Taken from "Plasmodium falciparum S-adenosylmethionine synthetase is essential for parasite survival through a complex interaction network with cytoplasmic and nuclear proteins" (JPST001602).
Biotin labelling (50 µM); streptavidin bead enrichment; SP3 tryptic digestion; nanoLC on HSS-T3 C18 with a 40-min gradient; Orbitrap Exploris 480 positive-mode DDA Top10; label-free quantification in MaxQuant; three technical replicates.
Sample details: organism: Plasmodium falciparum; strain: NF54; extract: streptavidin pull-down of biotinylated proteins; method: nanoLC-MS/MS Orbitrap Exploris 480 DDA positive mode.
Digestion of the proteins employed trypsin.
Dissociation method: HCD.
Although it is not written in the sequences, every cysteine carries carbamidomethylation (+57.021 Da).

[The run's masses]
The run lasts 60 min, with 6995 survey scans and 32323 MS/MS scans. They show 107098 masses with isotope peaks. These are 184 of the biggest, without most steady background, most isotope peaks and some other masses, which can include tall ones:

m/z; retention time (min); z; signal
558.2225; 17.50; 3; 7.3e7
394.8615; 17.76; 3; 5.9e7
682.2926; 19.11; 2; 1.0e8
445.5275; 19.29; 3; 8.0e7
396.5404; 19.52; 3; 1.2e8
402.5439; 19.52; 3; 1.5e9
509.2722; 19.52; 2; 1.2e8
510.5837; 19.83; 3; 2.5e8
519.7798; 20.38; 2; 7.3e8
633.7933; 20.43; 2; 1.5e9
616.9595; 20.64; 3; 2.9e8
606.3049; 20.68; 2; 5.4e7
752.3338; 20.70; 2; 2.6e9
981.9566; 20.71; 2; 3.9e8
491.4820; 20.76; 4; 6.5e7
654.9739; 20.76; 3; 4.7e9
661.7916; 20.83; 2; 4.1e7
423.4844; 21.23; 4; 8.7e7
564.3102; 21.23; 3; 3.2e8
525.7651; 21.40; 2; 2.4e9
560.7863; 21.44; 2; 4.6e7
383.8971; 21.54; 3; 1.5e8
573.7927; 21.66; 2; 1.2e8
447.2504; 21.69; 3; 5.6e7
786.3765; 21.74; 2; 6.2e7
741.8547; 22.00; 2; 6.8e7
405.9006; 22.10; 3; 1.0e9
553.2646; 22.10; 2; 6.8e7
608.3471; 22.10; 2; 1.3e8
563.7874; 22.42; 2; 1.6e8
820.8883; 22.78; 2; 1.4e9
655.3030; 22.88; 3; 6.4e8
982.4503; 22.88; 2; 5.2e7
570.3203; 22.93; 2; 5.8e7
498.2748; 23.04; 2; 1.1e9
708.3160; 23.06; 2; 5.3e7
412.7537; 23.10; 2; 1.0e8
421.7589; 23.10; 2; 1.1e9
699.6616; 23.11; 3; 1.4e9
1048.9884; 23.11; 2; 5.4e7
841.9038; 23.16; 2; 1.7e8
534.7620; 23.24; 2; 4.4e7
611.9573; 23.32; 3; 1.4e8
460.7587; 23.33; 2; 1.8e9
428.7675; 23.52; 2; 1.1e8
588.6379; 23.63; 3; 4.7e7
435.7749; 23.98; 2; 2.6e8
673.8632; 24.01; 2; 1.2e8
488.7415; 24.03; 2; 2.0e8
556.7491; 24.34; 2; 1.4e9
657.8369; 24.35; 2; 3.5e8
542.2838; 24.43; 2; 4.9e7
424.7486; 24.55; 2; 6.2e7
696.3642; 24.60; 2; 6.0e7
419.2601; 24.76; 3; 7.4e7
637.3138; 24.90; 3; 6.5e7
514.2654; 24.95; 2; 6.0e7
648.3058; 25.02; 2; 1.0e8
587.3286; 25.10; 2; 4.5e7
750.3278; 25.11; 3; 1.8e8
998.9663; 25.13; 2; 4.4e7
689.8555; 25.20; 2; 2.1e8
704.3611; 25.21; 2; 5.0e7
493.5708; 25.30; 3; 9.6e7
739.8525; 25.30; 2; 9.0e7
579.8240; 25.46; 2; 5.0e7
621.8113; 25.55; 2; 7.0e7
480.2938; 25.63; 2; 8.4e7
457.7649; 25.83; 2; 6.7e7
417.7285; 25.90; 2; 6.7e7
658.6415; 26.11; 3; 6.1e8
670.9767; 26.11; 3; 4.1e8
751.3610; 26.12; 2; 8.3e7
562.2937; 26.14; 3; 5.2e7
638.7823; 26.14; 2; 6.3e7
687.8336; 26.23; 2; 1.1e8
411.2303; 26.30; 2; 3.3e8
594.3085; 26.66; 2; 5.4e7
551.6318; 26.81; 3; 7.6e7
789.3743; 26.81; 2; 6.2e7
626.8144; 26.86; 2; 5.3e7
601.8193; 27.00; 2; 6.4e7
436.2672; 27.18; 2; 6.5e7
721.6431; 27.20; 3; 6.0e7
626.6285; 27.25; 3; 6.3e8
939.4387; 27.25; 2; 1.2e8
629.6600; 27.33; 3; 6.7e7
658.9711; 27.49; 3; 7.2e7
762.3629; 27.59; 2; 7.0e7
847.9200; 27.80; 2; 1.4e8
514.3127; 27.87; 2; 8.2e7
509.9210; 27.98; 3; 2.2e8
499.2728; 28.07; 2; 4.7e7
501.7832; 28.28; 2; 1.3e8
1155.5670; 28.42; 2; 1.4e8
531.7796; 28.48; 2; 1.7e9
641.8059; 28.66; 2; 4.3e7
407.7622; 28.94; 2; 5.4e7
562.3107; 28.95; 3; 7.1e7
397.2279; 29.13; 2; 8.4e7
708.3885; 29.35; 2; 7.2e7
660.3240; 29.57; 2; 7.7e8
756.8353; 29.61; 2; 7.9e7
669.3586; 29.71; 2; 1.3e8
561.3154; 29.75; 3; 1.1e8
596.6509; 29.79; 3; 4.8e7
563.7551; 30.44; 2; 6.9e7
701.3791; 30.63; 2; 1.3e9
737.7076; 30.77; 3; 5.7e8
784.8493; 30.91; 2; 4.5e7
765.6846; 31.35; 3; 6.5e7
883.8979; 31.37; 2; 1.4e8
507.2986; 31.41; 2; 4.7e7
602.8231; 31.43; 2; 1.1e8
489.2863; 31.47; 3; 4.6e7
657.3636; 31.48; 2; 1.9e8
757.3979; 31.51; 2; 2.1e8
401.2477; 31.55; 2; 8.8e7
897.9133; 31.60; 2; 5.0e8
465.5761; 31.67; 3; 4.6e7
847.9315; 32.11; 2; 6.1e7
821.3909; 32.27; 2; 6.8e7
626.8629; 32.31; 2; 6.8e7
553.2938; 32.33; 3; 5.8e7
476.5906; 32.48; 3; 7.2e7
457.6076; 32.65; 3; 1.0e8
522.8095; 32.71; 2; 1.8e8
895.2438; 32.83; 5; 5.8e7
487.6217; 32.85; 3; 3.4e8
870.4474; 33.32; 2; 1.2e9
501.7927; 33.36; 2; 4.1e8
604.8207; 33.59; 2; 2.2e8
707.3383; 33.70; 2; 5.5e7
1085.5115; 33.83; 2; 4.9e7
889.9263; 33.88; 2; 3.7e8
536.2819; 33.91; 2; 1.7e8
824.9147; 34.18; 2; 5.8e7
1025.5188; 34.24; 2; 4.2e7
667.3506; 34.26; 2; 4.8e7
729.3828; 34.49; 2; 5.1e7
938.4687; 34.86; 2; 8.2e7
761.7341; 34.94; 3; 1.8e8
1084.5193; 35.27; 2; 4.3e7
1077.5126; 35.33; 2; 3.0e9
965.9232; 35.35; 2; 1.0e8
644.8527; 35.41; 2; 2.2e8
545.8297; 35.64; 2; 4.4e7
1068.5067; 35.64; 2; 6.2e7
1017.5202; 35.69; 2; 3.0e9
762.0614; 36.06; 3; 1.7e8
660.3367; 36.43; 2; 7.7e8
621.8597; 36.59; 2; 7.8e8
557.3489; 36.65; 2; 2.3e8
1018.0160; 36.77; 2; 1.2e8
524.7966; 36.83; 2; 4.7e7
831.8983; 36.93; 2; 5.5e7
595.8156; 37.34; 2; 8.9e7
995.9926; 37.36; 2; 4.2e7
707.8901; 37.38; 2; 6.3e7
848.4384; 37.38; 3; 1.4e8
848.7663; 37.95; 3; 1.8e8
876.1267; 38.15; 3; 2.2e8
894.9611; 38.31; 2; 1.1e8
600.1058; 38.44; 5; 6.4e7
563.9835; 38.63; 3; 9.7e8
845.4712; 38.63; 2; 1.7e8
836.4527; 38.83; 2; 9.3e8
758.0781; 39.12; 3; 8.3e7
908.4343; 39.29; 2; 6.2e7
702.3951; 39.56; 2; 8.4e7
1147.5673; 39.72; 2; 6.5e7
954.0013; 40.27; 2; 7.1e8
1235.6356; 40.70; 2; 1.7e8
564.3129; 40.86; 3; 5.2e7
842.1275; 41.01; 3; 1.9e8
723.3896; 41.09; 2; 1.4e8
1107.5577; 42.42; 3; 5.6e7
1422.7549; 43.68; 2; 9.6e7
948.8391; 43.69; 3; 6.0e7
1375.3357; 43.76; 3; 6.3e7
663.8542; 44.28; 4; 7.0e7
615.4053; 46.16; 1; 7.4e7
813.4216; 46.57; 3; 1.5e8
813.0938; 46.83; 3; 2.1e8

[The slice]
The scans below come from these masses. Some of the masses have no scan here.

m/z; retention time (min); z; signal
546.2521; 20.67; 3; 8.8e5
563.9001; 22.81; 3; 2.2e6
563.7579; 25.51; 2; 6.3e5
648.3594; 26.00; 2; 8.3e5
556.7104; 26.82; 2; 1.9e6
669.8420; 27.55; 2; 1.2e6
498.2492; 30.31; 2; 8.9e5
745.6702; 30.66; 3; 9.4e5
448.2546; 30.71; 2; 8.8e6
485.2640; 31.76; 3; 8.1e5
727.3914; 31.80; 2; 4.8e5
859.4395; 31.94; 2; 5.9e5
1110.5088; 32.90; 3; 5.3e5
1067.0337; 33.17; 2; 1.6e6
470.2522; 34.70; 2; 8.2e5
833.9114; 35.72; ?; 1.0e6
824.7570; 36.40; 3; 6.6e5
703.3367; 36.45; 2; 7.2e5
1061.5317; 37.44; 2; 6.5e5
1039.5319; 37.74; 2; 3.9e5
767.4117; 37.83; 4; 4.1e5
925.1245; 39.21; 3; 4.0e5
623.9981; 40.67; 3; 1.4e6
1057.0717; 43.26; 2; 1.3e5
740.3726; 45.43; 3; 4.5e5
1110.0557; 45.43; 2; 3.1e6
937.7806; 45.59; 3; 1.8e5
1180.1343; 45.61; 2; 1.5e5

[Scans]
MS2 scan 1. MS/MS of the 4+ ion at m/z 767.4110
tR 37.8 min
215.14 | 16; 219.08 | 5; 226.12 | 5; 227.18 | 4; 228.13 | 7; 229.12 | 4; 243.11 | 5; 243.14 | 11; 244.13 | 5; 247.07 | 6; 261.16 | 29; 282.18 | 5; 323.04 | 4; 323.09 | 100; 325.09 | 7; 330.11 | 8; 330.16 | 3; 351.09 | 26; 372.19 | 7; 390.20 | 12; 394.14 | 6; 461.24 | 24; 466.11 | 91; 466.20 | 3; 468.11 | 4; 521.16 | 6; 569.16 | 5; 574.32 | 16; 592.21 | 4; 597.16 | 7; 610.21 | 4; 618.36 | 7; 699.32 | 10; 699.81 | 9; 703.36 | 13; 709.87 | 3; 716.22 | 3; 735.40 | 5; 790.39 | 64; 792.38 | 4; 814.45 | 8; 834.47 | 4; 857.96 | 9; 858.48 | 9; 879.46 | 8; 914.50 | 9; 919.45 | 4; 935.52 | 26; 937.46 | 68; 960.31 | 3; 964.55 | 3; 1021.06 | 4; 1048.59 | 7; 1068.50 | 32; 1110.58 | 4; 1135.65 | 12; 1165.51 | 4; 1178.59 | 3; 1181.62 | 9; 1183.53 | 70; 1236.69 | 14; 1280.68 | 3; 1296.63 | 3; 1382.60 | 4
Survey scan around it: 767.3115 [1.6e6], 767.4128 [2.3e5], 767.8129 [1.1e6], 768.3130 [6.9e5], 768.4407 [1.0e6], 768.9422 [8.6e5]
Peak identities: y_7+++ at 261.16; y_10 +AEE at 1110.58; y_11 +A at 1181.62; y_12 +V at 1280.68; y_15++ +PIH at 814.45; y_16++ +S at 857.96; y_17++ +L at 914.50; y_19++ +NV at 1021.06; b_2 +EI at 243.14; b_8-H2O at 879.46; a_2 at 215.14
Call: EIINQLDAENVLSPIHVAAEEGHVEVLK
Conf.: very likely, 90%

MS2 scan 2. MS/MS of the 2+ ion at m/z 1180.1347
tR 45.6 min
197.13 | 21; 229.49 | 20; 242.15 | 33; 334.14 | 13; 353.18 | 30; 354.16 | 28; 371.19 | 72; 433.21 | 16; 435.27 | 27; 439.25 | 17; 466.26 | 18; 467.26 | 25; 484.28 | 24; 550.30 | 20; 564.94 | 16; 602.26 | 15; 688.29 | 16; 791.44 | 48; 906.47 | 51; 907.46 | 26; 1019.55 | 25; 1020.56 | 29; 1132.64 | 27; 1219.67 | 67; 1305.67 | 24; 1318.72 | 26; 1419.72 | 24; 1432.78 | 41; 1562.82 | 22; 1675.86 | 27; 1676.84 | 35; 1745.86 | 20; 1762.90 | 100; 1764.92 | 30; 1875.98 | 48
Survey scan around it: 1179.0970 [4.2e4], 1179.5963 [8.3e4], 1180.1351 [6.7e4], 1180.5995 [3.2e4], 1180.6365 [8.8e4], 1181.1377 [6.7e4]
Peak identities: y_3 +FLR at 435.27; y_4 +D at 550.30; y_6 +QI at 791.44; y_7 +D at 906.47; y_8 +I at 1019.55; y_9 +L at 1132.64; y_10 +S at 1219.67; y_12 +NV at 1432.78; y_14 +NE at 1675.86; y_15 +S at 1762.90; y_16 +L at 1875.98; b_2 +QL at 242.15; b_3 +E at 371.19; b_4 +I at 484.28; y_15-NH3 at 1745.86; b_3-H2O at 353.18; b_3-NH3 at 354.16; b_4-H2O at 466.26; y_8 M+1 at 1020.56
Call: QLEILSNENVSLIDQIDFLR
Conf.: near certain, 99%

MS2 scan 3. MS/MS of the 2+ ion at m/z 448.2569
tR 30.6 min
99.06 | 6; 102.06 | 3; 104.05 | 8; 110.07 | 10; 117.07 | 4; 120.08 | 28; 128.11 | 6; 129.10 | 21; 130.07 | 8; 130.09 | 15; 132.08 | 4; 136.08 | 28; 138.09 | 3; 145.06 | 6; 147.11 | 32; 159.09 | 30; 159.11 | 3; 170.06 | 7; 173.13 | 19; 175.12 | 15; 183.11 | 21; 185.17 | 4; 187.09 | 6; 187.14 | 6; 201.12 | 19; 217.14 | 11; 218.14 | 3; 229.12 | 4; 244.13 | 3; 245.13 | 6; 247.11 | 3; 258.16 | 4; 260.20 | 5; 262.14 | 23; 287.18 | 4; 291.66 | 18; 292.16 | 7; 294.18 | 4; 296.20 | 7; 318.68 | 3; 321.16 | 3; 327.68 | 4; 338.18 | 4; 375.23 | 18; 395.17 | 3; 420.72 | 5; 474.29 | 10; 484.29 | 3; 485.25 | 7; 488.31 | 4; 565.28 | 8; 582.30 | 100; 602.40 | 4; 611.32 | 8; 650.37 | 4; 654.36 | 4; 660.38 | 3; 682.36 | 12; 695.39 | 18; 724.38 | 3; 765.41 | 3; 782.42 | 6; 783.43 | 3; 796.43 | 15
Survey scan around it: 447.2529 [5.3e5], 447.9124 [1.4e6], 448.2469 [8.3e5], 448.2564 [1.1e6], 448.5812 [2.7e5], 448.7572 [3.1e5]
Peak identities: y_1 +R at 175.12; y_2 +Y at 338.18; y_3 +F at 485.25; y_4 +P at 582.30; y_4++ at 291.66; y_5 +I at 695.39; y_6 +T at 796.43; b_2 +VT at 201.12; y_2-NH3 at 321.16; y_4-NH3 at 565.28; b_2-H2O at 183.11; b_3-H2O at 296.20; a_2 at 173.13; int(PF-CO) at 217.14; int(PF) at 245.13; Imm-F at 120.08; Imm-Y at 136.08
Call: VTIPFYR
Conf.: near certain, 99%

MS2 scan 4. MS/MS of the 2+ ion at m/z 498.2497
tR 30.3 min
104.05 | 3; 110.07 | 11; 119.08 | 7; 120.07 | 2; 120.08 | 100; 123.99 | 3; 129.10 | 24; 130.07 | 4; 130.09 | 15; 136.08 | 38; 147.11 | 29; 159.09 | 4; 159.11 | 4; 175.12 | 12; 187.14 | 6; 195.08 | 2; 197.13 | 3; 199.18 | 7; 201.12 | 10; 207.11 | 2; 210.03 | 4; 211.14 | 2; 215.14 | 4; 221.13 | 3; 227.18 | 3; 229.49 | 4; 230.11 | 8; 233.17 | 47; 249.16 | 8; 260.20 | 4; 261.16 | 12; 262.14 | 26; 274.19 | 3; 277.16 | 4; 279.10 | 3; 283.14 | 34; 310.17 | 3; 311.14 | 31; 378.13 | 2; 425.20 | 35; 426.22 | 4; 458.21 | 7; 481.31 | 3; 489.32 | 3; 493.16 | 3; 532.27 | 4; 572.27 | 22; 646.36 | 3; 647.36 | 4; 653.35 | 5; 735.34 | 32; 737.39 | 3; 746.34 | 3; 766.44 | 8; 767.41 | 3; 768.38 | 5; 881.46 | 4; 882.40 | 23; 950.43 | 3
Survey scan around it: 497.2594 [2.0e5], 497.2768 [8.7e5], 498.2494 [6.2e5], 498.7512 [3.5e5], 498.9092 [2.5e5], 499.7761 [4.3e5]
Peak identities: y_1 +K at 147.11; y_2 +D at 262.14; y_3 +Y at 425.20; y_4 +F at 572.27; y_5 +Y at 735.34; y_6 +F at 882.40; b_2 +IF at 261.16; y_1-H2O at 129.10; y_1-NH3 at 130.09; a_2 at 233.17; int(YD) at 279.10; int(FY-CO) at 283.14; int(FY) at 311.14; int(FYF) at 458.21; Imm-F at 120.08; Imm-Y at 136.08
Call: IFYFYDK
Conf.: near certain, 98%

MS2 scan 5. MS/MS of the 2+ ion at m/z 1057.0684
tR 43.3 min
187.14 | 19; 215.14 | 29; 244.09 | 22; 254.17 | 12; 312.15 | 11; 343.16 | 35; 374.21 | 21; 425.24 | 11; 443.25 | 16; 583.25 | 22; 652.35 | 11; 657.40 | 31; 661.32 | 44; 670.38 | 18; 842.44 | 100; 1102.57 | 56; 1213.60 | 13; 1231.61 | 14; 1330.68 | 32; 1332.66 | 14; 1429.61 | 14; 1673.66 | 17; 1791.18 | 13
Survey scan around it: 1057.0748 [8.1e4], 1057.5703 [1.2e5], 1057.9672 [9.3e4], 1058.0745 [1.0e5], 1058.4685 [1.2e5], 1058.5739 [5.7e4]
Peak identities: y_7 at 842.44; y_9 +PY at 1102.57; y_10 +E at 1231.61; y_11 +V at 1330.68; b_2 +TL at 215.14; b_4 +ID at 443.25; b_6 +LN at 670.38; y_10-H2O at 1213.60; b_4-H2O at 425.24; a_2 at 187.14; int(DLN) at 343.16; int(PPLCD) at 583.25
Call: TLIDLNIVEPYPPLCDIK
Conf.: very likely, 90%

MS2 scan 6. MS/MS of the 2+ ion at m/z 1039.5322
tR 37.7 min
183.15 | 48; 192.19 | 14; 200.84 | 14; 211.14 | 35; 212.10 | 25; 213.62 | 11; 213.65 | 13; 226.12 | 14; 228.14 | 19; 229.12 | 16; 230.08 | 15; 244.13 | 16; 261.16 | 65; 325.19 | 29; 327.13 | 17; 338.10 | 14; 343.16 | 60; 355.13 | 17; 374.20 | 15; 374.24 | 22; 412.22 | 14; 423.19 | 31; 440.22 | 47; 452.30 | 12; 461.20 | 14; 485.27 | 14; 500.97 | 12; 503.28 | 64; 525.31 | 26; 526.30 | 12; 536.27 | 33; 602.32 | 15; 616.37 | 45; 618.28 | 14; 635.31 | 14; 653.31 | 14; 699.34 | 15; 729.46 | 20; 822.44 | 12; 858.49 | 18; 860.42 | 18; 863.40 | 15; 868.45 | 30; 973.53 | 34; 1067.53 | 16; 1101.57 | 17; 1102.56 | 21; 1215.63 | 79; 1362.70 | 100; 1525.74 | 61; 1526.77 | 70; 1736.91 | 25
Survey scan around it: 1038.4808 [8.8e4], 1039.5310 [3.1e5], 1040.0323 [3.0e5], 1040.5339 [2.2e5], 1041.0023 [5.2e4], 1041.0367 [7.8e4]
Peak identities: y_2 +NK at 261.16; y_3 +L at 374.24; y_4 +E at 503.28; y_5 +I at 616.37; y_6 +I at 729.46; y_7 +E at 858.49; y_8 +D at 973.53; y_9 +Q at 1101.57; y_10 +N at 1215.63; y_11 +F at 1362.70; y_12 +Y at 1525.74; y_14++ +PL at 868.45; b_2 +LD at 229.12; b_3 +N at 343.16; b_4 +P at 440.22; y_2-NH3 at 244.13; y_4-H2O at 485.27; b_4-NH3 at 423.19; b_5-NH3 at 536.27; b_6-NH3 at 699.34; a_4 at 412.22; int(PL-CO) at 183.15; int(PL) at 211.14; int(NP) at 212.10; int(LN) at 228.14; int(DN) at 230.08; int(NPL) at 325.19; int(DNP) at 327.13; int(PLYFN) at 635.31
Call: LDNPLYFNQDEIIELNK
Conf.: near certain, 99%

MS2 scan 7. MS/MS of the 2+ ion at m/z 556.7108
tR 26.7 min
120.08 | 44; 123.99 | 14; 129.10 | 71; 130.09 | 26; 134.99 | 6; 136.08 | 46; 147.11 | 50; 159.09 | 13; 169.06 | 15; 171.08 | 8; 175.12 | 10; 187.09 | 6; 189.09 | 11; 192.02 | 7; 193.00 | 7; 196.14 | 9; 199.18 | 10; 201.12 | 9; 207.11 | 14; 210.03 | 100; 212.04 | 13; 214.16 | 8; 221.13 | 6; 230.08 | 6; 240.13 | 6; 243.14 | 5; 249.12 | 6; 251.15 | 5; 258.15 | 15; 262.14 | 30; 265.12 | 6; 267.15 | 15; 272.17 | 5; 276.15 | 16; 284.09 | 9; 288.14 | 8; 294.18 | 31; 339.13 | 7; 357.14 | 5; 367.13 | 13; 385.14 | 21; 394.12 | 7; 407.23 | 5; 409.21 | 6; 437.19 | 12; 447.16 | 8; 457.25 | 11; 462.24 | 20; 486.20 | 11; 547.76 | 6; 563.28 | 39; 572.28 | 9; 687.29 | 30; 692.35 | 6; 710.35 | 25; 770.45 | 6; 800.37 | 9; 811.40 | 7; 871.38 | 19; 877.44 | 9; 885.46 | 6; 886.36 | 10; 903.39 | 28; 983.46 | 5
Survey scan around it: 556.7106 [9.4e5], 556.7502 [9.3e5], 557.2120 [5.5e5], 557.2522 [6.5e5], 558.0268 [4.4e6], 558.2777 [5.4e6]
Peak identities: none made
Call: none found

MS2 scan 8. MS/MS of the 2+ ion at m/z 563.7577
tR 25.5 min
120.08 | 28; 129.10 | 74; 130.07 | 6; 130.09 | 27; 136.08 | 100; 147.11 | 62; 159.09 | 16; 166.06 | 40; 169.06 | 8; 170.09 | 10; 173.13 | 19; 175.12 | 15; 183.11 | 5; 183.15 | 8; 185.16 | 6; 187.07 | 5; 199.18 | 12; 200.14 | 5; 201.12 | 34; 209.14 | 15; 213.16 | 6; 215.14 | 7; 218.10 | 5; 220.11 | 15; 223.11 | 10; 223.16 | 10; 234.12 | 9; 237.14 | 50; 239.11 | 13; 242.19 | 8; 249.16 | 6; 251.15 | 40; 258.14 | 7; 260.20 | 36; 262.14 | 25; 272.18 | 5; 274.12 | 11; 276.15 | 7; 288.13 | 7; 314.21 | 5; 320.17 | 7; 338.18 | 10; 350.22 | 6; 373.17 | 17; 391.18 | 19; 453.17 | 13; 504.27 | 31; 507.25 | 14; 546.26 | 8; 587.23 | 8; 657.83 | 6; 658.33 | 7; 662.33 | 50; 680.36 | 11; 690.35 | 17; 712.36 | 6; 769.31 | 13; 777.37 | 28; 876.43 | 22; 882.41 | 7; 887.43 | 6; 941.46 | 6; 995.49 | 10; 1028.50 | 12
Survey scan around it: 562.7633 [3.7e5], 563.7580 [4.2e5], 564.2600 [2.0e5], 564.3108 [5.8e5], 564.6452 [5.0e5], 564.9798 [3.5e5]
Peak identities: y_1 +K at 147.11; y_2 +D at 262.14; y_3 +E at 391.18; y_4 +I at 504.27; y_5 +W at 690.35; y_6 +S at 777.37; b_2 +EG at 187.07; y_1-H2O at 129.10; y_1-NH3 at 130.09; y_3-H2O at 373.17; b_2-H2O at 169.06; Imm-Y at 136.08; Imm-W at 159.09
Call: EGYSWIEDK
Conf.: near certain, 99%

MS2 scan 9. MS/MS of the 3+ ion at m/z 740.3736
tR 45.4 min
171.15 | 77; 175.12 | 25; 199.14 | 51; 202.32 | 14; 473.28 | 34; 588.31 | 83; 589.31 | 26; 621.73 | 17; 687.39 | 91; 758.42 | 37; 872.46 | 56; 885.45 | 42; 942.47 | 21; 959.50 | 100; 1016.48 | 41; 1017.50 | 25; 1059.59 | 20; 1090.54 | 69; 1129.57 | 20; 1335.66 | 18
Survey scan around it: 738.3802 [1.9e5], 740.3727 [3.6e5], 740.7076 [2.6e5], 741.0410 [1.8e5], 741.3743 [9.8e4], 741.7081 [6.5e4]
Peak identities: y_1 +R at 175.12; y_4 +NLA at 473.28; y_5 +D at 588.31; y_6 +V at 687.39; y_7 +A at 758.42; y_8 +N at 872.46; y_9 +S at 959.50; y_10 +M at 1090.54; b_2 +VV at 199.14; b_9 at 885.45; b_10 +M at 1016.48; b_11 +L at 1129.57; y_9-NH3 at 942.47; a_2 at 171.15
Call: VVLGAGCVEMLMSNAVDNLAR
Conf.: near certain, 99%

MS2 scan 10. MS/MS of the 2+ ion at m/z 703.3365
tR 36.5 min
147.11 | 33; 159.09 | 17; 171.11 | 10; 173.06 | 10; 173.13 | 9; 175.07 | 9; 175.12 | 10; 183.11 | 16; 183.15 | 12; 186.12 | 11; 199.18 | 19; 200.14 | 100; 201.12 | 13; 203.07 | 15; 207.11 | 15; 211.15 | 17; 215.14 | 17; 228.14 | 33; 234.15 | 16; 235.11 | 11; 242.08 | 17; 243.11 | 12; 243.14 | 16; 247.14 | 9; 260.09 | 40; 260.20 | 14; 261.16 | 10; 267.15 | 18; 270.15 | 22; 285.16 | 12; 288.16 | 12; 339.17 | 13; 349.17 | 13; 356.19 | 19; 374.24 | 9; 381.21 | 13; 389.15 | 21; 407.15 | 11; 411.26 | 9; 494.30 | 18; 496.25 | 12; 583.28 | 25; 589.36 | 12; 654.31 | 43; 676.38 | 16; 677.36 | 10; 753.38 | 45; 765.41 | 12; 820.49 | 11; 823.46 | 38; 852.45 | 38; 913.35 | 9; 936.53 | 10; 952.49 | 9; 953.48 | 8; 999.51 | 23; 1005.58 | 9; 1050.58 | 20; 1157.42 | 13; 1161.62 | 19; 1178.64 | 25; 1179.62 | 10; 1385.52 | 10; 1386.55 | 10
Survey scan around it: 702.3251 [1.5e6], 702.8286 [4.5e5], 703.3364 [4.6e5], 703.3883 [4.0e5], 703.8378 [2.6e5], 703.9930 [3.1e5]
Peak identities: y_1 +K at 147.11; y_2 +S at 234.15; y_3 +D at 349.17; y_4 +F at 496.25; y_5 +S at 583.28; y_6 +A at 654.31; y_7 +V at 753.38; y_8 +V at 852.45; y_9 +F at 999.51; b_2 +DG at 173.06; b_3 +S at 260.09; b_4 +F at 407.15; b_3-H2O at 242.08; b_4-H2O at 389.15
Call: DGSFFVVASFDSK
Conf.: near certain, 99%

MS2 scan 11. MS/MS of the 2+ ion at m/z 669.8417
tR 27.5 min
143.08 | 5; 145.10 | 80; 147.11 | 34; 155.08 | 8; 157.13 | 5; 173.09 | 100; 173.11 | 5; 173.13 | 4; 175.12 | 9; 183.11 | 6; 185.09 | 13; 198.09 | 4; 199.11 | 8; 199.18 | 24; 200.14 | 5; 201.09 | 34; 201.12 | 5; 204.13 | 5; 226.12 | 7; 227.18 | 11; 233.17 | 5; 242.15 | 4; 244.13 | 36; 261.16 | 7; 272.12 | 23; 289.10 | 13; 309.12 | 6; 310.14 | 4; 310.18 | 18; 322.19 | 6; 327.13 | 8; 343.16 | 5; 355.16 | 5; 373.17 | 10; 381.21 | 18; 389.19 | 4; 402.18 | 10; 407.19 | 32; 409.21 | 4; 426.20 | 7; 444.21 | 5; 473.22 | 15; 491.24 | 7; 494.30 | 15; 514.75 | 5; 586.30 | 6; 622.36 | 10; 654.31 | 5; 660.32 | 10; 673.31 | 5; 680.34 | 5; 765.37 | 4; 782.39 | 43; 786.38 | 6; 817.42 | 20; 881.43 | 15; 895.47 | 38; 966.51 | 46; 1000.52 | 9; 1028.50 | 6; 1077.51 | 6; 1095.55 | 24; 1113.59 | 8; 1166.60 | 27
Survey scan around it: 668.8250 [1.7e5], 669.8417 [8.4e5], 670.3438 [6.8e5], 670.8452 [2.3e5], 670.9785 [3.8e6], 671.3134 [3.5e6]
Peak identities: y_1 +K at 147.11; y_2 +Y at 310.18; y_3 +A at 381.21; y_4 +L at 494.30; y_5 +Q at 622.36; y_6 +C at 782.39; y_7 +L at 895.47; y_8 +A at 966.51; y_9 +E at 1095.55; y_10 +A at 1166.60; b_2 +TA at 173.09; b_3 +A at 244.13; b_4 +E at 373.17; b_5 +A at 444.21; y_6-NH3 at 765.37; b_2-H2O at 155.08; b_3-H2O at 226.12; b_4-H2O at 355.16; b_5-H2O at 426.20; a_2 at 145.10; int(AA) at 143.08; int(AE) at 201.09; int(QL) at 242.15; int(AAE) at 272.12; int(CQ) at 289.10; int(AAEA) at 343.16; int(LCQ) at 402.18; int(ALCQ) at 473.22
Call: TAAEALCQLAYK
Conf.: near certain, 99%

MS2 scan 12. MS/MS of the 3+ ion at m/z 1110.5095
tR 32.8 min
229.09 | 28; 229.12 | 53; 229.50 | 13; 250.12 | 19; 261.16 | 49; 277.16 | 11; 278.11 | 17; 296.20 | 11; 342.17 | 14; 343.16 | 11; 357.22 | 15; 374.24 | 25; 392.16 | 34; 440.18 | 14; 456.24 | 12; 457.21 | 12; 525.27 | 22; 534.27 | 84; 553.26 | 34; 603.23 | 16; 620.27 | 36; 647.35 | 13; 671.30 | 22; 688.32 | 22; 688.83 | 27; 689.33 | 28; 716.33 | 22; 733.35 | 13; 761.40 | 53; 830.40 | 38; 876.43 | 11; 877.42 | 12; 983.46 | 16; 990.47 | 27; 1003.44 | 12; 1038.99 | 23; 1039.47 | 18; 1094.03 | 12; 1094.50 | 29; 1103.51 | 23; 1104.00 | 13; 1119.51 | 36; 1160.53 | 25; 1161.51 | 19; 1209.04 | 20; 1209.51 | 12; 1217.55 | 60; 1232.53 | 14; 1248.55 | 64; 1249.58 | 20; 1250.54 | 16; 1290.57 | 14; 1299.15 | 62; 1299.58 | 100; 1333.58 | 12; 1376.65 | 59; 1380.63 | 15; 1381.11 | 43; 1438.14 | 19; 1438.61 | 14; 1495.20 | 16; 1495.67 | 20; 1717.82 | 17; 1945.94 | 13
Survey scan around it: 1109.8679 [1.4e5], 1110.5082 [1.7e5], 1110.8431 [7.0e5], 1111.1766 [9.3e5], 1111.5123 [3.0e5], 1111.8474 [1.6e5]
Peak identities: y_2 +NK at 261.16; y_3 +L at 374.24; y_4 +C at 534.27; y_5 +I at 647.35; y_6 +N at 761.40; y_7 +D at 876.43; y_8 +N at 990.47; y_9 +E at 1119.51; y_10 +E at 1248.55; y_11 +K at 1376.65; y_11++ at 688.83; y_14 +DLI at 1717.82; y_17++ +NMN at 1038.99; y_19++ +DQ at 1160.53; y_20++ +N at 1217.55; y_22++ +YY at 1380.63; b_2 +ID at 229.12; b_4 +IN at 456.24; b_6 +NY at 733.35; y_3-NH3 at 357.22; y_18-NH3++ at 1094.50; y_20-NH3++ at 1209.04; y_21-NH3++ at 1290.57; b_5-NH3 at 553.26; b_6-NH3 at 716.33; b_19-H2O++ at 1161.51; b_22-NH3++ at 1333.58; int(NN) at 229.09; int(NY-CO) at 250.12; int(NY) at 278.11; int(NNY) at 392.16; int(DINN) at 457.21
Call: IDINNYYNDQNMNDLIKEENDNICLNK
Conf.: near certain, 99%

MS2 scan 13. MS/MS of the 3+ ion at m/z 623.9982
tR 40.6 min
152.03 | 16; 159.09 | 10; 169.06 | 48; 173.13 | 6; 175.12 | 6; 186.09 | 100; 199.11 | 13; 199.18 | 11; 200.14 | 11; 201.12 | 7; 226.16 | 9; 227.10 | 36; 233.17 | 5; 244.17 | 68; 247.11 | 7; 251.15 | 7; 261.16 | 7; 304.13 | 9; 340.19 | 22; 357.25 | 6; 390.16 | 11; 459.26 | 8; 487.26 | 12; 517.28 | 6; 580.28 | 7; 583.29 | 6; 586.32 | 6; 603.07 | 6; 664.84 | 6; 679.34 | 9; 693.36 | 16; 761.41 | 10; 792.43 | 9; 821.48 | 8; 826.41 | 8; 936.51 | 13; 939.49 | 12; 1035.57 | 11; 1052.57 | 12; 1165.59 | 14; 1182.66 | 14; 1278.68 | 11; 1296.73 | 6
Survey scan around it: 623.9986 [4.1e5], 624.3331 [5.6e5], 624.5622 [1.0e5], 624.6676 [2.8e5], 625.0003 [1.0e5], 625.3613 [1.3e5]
Peak identities: y_2 +PK at 244.17; y_3 +I at 357.25; y_7 at 821.48; y_8 +D at 936.51; y_9 +V at 1035.57; y_10 +F at 1182.66; y_13++ +PEL at 761.41; b_2 +GQ at 186.09; y_2-H2O at 226.16; b_2-NH3 at 169.06; int(PE-CO) at 199.11; int(PE) at 227.10; int(LF-CO) at 233.17; int(LH) at 251.15; int(LF) at 261.16; int(PEL) at 340.19; int(YPE) at 390.16; int(PELFV) at 586.32
Call: GQYPELFVDDVLHIPK
Conf.: near certain, 99%

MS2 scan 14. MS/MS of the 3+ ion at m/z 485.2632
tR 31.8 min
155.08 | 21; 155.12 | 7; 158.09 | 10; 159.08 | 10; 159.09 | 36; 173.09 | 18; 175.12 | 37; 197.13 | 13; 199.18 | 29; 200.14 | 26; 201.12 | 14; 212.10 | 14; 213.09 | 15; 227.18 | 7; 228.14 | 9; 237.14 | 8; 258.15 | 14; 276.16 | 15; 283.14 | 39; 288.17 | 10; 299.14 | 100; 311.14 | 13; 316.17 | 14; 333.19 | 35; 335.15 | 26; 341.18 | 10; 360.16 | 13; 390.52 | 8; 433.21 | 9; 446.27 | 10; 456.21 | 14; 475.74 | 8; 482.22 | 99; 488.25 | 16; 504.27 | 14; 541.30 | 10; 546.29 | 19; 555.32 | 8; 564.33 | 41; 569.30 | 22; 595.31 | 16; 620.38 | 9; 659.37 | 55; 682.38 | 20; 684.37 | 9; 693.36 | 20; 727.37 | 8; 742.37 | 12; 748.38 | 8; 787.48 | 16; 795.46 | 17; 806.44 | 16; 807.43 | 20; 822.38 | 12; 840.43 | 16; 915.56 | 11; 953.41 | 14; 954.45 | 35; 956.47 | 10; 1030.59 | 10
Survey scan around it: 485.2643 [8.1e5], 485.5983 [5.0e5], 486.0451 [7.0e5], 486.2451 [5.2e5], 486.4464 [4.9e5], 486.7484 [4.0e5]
Peak identities: y_2 +WK at 333.19; y_3 +I at 446.27; y_6 +DIL at 787.48; y_7 +K at 915.56; y_8 +D at 1030.59; y_9++ +P at 564.33; y_2-NH3 at 316.17; y_9-H2O++ at 555.32; a_2 at 299.14; int(PDKDIL) at 682.38; Imm-W at 159.09
Call: YYPDKDILIWK
Conf.: near certain, 99%

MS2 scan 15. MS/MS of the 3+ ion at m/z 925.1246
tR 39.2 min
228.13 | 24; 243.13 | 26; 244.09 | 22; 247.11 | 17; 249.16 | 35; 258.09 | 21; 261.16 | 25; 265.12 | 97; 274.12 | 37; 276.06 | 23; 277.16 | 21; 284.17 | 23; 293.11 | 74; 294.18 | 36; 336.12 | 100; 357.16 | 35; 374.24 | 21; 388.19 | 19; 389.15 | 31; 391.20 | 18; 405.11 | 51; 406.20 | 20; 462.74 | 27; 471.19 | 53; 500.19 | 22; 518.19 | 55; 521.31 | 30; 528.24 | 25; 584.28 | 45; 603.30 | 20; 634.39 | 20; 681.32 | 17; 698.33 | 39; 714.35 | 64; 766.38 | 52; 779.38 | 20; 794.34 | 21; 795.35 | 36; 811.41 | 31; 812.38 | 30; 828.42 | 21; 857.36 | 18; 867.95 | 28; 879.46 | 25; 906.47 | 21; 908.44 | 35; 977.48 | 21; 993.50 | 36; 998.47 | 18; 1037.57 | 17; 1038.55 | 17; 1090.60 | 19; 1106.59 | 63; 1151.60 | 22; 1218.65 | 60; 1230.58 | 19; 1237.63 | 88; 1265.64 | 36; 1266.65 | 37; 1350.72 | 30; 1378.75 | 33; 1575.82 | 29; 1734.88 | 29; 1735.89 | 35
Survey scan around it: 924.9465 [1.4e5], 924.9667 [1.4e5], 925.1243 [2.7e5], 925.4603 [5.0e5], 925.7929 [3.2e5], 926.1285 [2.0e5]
Peak identities: y_2 +HK at 284.17; y_4 +DE at 528.24; y_6 +SV at 714.35; y_8++ +PI at 462.74; y_9 +I at 1037.57; y_10 +N at 1151.60; y_11 +N at 1265.64; y_12 +L at 1378.75; y_15 +PCV at 1734.88; y_15++ at 867.95; b_2 +EY at 293.11; b_3 +I at 406.20; y_8-H2O at 906.47; b_3-H2O at 388.19; b_6-H2O at 794.34; a_2 at 265.12; int(PCV) at 357.16; int(NYL) at 391.20; int(PCVLNN) at 698.33; y_11 M+1 at 1266.65; y_15 M+1 at 1735.89
Call: EYIENYLNPCVLNNIPISVDEHK
Conf.: near certain, 99%

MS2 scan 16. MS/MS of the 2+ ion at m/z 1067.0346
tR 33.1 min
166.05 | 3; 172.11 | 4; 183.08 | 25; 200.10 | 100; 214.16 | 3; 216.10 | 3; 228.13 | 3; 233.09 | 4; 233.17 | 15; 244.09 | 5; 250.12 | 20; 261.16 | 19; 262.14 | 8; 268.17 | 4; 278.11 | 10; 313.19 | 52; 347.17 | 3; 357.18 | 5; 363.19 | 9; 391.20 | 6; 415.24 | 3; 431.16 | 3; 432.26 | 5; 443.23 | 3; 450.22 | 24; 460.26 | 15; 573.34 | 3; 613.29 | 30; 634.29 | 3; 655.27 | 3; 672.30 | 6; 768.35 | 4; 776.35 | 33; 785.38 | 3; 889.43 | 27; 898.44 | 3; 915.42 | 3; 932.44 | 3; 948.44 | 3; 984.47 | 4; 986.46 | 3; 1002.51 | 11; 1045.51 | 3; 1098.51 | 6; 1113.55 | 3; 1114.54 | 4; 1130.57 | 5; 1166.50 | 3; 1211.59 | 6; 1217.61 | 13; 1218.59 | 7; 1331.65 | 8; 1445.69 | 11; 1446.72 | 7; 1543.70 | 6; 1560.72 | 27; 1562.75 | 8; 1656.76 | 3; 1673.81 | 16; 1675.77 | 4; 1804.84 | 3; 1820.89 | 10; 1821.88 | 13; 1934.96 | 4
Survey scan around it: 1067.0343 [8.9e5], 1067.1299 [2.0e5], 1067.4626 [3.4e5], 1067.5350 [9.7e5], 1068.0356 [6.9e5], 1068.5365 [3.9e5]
Peak identities: y_2 +DK at 262.14; y_3 +T at 363.19; y_4 +S at 450.22; y_5 +Y at 613.29; y_6 +Y at 776.35; y_7 +L at 889.43; y_8 +I at 1002.51; y_9 +Q at 1130.57; y_10 +S at 1217.61; y_11 +N at 1331.65; y_12 +N at 1445.69; y_13 +D at 1560.72; y_14 +I at 1673.81; y_15 +F at 1820.89; b_2 +AQ at 200.10; b_3 +I at 313.19; b_4 +F at 460.26; b_5 +I at 573.34; y_9-NH3 at 1113.55; y_13-NH3 at 1543.70; y_14-NH3 at 1656.76; b_2-NH3 at 183.08; b_4-NH3 at 443.23; b_7-NH3 at 785.38; b_8-H2O at 898.44; b_9-NH3 at 986.46; a_2 at 172.11; a_4 at 432.26; int(SQ) at 216.10; int(IF-CO) at 233.17; int(IF) at 261.16; int(DNNS) at 431.16
Call: AQIFIDNNSQILYYSTDK
Conf.: near certain, 99%

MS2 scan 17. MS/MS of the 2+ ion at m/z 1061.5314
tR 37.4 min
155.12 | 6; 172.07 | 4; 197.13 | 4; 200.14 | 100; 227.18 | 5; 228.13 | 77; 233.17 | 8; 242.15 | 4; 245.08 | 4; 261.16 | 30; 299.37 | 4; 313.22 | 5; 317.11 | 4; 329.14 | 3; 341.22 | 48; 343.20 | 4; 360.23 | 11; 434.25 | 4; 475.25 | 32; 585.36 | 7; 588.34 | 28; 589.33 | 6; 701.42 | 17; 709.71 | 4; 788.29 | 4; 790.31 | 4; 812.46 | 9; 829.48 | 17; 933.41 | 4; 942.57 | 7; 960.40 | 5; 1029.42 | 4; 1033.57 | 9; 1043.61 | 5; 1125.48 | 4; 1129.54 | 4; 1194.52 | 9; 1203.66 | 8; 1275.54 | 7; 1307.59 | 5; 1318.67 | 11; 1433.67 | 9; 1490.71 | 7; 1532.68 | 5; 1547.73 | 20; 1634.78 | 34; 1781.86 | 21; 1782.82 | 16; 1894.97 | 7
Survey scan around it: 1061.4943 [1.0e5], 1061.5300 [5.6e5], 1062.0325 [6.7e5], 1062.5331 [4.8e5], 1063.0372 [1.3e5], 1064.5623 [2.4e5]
Peak identities: y_2 +NK at 261.16; y_3 +V at 360.23; y_4 +D at 475.25; y_5 +I at 588.34; y_6 +I at 701.42; y_7 +Q at 829.48; y_8 +I at 942.57; y_9 +T at 1043.61; y_10 +C at 1203.66; y_11 +D at 1318.67; y_12 +D at 1433.67; y_13 +G at 1490.71; y_14 +G at 1547.73; y_15 +S at 1634.78; y_16 +F at 1781.86; b_2 +NI at 228.13; b_3 +L at 341.22; y_3-NH3 at 343.20; y_7-NH3 at 812.46; b_12-H2O at 1275.54; a_2 at 200.14; a_3 at 313.22; int(IL) at 227.18; int(IQ) at 242.15; int(SGGD) at 317.11
Call: NILFSGGDDCTIQIIDVNK
Conf.: near certain, 99%

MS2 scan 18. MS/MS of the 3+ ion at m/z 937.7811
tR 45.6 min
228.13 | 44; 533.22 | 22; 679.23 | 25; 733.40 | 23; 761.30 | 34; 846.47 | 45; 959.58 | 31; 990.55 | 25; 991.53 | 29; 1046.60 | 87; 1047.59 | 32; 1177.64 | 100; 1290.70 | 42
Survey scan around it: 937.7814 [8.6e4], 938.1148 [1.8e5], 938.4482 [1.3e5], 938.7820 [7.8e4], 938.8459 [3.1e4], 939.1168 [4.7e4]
Peak identities: y_6 at 733.40; y_7 +L at 846.47; y_8 +I at 959.58; y_9 +S at 1046.60; y_10 +M at 1177.64; y_11 +I at 1290.70; b_9++ at 533.22; b_13++ at 761.30; int(NL) at 228.13
Call: NQHNNDNNNNDNLIMSILNIDMIK
Conf.: very likely, 90%

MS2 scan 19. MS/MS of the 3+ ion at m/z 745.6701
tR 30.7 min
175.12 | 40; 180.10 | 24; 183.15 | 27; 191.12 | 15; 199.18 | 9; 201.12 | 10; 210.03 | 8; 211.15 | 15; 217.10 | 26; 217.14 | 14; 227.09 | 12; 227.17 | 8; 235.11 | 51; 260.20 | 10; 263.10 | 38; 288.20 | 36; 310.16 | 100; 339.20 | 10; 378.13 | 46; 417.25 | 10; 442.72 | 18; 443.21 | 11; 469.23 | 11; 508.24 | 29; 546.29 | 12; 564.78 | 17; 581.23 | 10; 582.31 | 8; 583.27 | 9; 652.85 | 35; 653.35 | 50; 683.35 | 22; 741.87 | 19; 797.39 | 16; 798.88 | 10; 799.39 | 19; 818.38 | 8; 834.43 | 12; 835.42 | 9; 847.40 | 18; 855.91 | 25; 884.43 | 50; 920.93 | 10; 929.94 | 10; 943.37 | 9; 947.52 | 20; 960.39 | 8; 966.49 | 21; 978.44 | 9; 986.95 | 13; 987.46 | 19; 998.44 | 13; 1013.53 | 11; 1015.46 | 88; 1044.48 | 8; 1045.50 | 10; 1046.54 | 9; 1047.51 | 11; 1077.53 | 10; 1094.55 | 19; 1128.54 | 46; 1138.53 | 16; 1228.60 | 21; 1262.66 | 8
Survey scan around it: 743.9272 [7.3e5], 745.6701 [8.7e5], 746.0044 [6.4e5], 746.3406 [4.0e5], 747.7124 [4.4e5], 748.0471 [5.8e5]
Peak identities: y_1 +R at 175.12; y_2 +L at 288.20; y_3 +E at 417.25; y_4 +E at 546.29; y_5 +H at 683.35; y_6 +N at 797.39; y_7 +S at 884.43; y_7++ at 442.72; y_8 +M at 1015.46; y_8++ at 508.24; y_9 +I at 1128.54; y_9++ at 564.78; y_10++ +K(+226.08) at 741.87; y_11++ +N at 798.88; y_12++ +N at 855.91; y_14++ +DF at 986.95; y_15++ +D at 1044.48; b_2 +FD at 263.10; b_3 +D at 378.13; y_8-NH3 at 998.44; y_12-NH3++ at 847.40; y_13-NH3++ at 920.93; y_14-NH3++ at 978.44; a_2 at 235.11; int(NK(+226.08)) at 469.23; y_11++ M+1 at 799.39; y_14++ M+1 at 987.46
Call: FDDFNNK(+226.08)IMSNHEELR
Conf.: very likely, 90%

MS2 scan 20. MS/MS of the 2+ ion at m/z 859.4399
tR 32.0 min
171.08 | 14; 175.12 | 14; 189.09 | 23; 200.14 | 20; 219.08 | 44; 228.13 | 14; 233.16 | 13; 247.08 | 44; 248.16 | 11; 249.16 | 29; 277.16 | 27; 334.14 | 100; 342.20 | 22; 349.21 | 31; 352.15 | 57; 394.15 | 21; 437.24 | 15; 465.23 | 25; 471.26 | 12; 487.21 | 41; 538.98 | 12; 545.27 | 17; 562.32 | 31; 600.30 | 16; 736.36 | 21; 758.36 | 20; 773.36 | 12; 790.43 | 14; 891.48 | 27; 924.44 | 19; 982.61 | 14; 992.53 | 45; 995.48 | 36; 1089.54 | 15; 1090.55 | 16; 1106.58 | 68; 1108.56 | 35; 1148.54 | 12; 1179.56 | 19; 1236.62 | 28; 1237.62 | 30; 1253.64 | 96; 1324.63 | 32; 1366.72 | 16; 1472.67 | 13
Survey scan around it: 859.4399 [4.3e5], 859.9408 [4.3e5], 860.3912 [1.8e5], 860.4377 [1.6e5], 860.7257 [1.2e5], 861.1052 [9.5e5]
Peak identities: y_2 +TK at 248.16; y_3 +T at 349.21; y_5 +NV at 562.32; y_7 +DI at 790.43; y_8 +T at 891.48; y_9 +T at 992.53; y_10 +N at 1106.58; y_11 +F at 1253.64; y_12 +L at 1366.72; b_2 +TS at 189.09; b_3 +Y at 352.15; b_4 +L at 465.23; y_8-H2O++ at 437.24; y_10-NH3 at 1089.54; y_10-NH3++ at 545.27; y_11-NH3 at 1236.62; b_2-H2O at 171.08; b_3-H2O at 334.14; int(IN-CO) at 200.14; int(IN) at 228.13; int(YL-CO) at 249.16; int(YL) at 277.16; y_10-NH3 M+1 at 1090.55; y_11-NH3 M+1 at 1237.62
Call: TSYLFNTTDINVTTK
Conf.: near certain, 99%

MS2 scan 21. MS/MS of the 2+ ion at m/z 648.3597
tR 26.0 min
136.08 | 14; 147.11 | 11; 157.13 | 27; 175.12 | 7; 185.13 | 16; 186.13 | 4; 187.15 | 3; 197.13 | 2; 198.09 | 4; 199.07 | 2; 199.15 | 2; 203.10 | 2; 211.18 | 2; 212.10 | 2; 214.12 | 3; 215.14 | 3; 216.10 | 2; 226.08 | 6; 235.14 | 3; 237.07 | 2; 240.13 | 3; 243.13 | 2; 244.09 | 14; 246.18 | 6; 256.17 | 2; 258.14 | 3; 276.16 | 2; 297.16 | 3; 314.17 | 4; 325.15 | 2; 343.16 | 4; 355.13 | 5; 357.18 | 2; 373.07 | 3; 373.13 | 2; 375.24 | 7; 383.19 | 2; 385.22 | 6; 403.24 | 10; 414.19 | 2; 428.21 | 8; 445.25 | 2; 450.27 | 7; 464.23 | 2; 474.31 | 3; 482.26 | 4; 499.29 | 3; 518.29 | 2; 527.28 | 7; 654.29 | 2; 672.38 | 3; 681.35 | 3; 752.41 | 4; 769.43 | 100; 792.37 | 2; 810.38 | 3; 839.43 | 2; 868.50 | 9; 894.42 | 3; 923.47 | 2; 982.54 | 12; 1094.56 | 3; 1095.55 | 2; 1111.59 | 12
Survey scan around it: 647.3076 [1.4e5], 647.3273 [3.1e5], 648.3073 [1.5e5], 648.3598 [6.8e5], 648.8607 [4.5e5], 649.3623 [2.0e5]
Peak identities: y_1 +R at 175.12; y_4 +NGV at 445.25; y_6 +NL at 672.38; y_7 +P at 769.43; y_7++ at 385.22; y_8 +V at 868.50; y_9 +N at 982.54; y_10 +E at 1111.59; b_2 +AI at 185.13; b_3 +E at 314.17; b_4 +N at 428.21; b_5 +V at 527.28; y_7-NH3 at 752.41; y_10-NH3 at 1094.56; a_2 at 157.13; a_5 at 499.29; int(NV-CO) at 186.13; int(VP) at 197.13; int(PN) at 212.10; int(NV) at 214.12; int(IE-CO) at 215.14; int(EN-CO) at 216.10; int(EN-H2O) at 226.08; int(IE) at 243.13; int(EN) at 244.09; int(ENV-H2O) at 325.15; int(ENV) at 343.16; int(IEN) at 357.18
Call: AIENVPNLNGVR
Conf.: near certain, 99%

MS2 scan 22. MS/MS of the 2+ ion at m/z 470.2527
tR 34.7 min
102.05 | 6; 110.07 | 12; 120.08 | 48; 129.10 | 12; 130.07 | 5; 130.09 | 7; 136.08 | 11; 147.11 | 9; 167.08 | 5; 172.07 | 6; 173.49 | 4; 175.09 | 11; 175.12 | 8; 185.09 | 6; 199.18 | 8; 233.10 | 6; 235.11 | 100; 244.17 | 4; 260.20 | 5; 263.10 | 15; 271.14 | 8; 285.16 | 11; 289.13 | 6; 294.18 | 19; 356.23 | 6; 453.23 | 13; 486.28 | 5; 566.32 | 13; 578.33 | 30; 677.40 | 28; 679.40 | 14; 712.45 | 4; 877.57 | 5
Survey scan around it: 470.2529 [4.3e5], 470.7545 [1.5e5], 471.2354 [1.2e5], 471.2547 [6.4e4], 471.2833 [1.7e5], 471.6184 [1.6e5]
Peak identities: y_1 +K at 147.11; y_2 +F at 294.18; y_5 +GNL at 578.33; y_6 +V at 677.40; b_2 +DF at 263.10; y_1-H2O at 129.10; y_1-NH3 at 130.09; a_2 at 235.11; int(GN) at 172.07; int(VGN) at 271.14; int(GNL) at 285.16; Imm-F at 120.08
Call: DFVGNLFK
Conf.: very likely, 95%

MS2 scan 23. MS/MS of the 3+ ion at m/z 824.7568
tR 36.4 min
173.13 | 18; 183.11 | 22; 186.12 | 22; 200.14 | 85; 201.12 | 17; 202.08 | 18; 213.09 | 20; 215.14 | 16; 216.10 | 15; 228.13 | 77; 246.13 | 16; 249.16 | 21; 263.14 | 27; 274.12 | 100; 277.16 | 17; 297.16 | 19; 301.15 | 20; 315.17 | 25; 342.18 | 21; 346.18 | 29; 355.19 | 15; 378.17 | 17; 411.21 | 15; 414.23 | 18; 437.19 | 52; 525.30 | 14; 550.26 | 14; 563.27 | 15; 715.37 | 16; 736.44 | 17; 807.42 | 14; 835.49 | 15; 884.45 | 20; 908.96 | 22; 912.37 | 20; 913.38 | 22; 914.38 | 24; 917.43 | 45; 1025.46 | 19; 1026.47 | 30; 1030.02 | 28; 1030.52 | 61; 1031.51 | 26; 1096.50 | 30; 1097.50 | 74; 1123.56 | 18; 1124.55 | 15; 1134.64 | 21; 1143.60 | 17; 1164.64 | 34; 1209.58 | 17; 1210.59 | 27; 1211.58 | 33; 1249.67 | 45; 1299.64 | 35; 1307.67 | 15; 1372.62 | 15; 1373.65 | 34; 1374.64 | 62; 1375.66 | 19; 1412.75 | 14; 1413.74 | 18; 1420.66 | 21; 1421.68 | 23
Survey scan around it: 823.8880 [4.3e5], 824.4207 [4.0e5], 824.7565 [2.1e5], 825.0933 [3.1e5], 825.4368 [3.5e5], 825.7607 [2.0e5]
Peak identities: y_11 at 1299.64; y_15++ at 908.96; y_17++ +LE at 1030.02; b_2 +LS at 201.12; b_3 +N at 315.17; b_4 +V at 414.23; b_2-H2O at 183.11; b_3-H2O at 297.16; a_2 at 173.13; y_17++ M+1 at 1030.52
Call: LSNVLEEQFLSNNIQHMSQLK
Conf.: likely, 75%
Apparently also in the isolation window: LCYIALNFDEEMK/2 at m/z 823.39, with b_2 at 274.12; b_3 at 437.19; y_7 at 912.37; y_8 at 1025.46; y_9 at 1096.50; y_10 at 1209.58

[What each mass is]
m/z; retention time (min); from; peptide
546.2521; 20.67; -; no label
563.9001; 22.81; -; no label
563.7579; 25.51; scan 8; EGYSWIEDK
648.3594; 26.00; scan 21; AIENVPNLNGVR
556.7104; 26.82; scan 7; no label
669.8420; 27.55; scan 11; TAAEALCQLAYK
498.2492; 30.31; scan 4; IFYFYDK
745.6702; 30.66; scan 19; FDDFNNK(+226.08)IMSNHEELR
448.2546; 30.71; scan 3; VTIPFYR
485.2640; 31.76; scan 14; YYPDKDILIWK
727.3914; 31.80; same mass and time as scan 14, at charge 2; YYPDKDILIWK
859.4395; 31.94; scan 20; TSYLFNTTDINVTTK
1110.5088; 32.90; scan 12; IDINNYYNDQNMNDLIKEENDNICLNK
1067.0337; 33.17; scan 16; AQIFIDNNSQILYYSTDK
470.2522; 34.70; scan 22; DFVGNLFK
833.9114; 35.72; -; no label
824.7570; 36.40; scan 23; LSNVLEEQFLSNNIQHMSQLK (uncertain)
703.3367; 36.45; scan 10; DGSFFVVASFDSK
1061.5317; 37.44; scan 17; NILFSGGDDCTIQIIDVNK
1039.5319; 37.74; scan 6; LDNPLYFNQDEIIELNK
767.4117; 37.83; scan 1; EIINQLDAENVLSPIHVAAEEGHVEVLK
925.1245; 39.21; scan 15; EYIENYLNPCVLNNIPISVDEHK
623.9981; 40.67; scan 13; GQYPELFVDDVLHIPK
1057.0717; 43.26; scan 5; TLIDLNIVEPYPPLCDIK
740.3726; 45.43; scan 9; VVLGAGCVEMLMSNAVDNLAR
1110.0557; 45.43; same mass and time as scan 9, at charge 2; VVLGAGCVEMLMSNAVDNLAR
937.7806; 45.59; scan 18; NQHNNDNNNNDNLIMSILNIDMIK
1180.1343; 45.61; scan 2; QLEILSNENVSLIDQIDFLR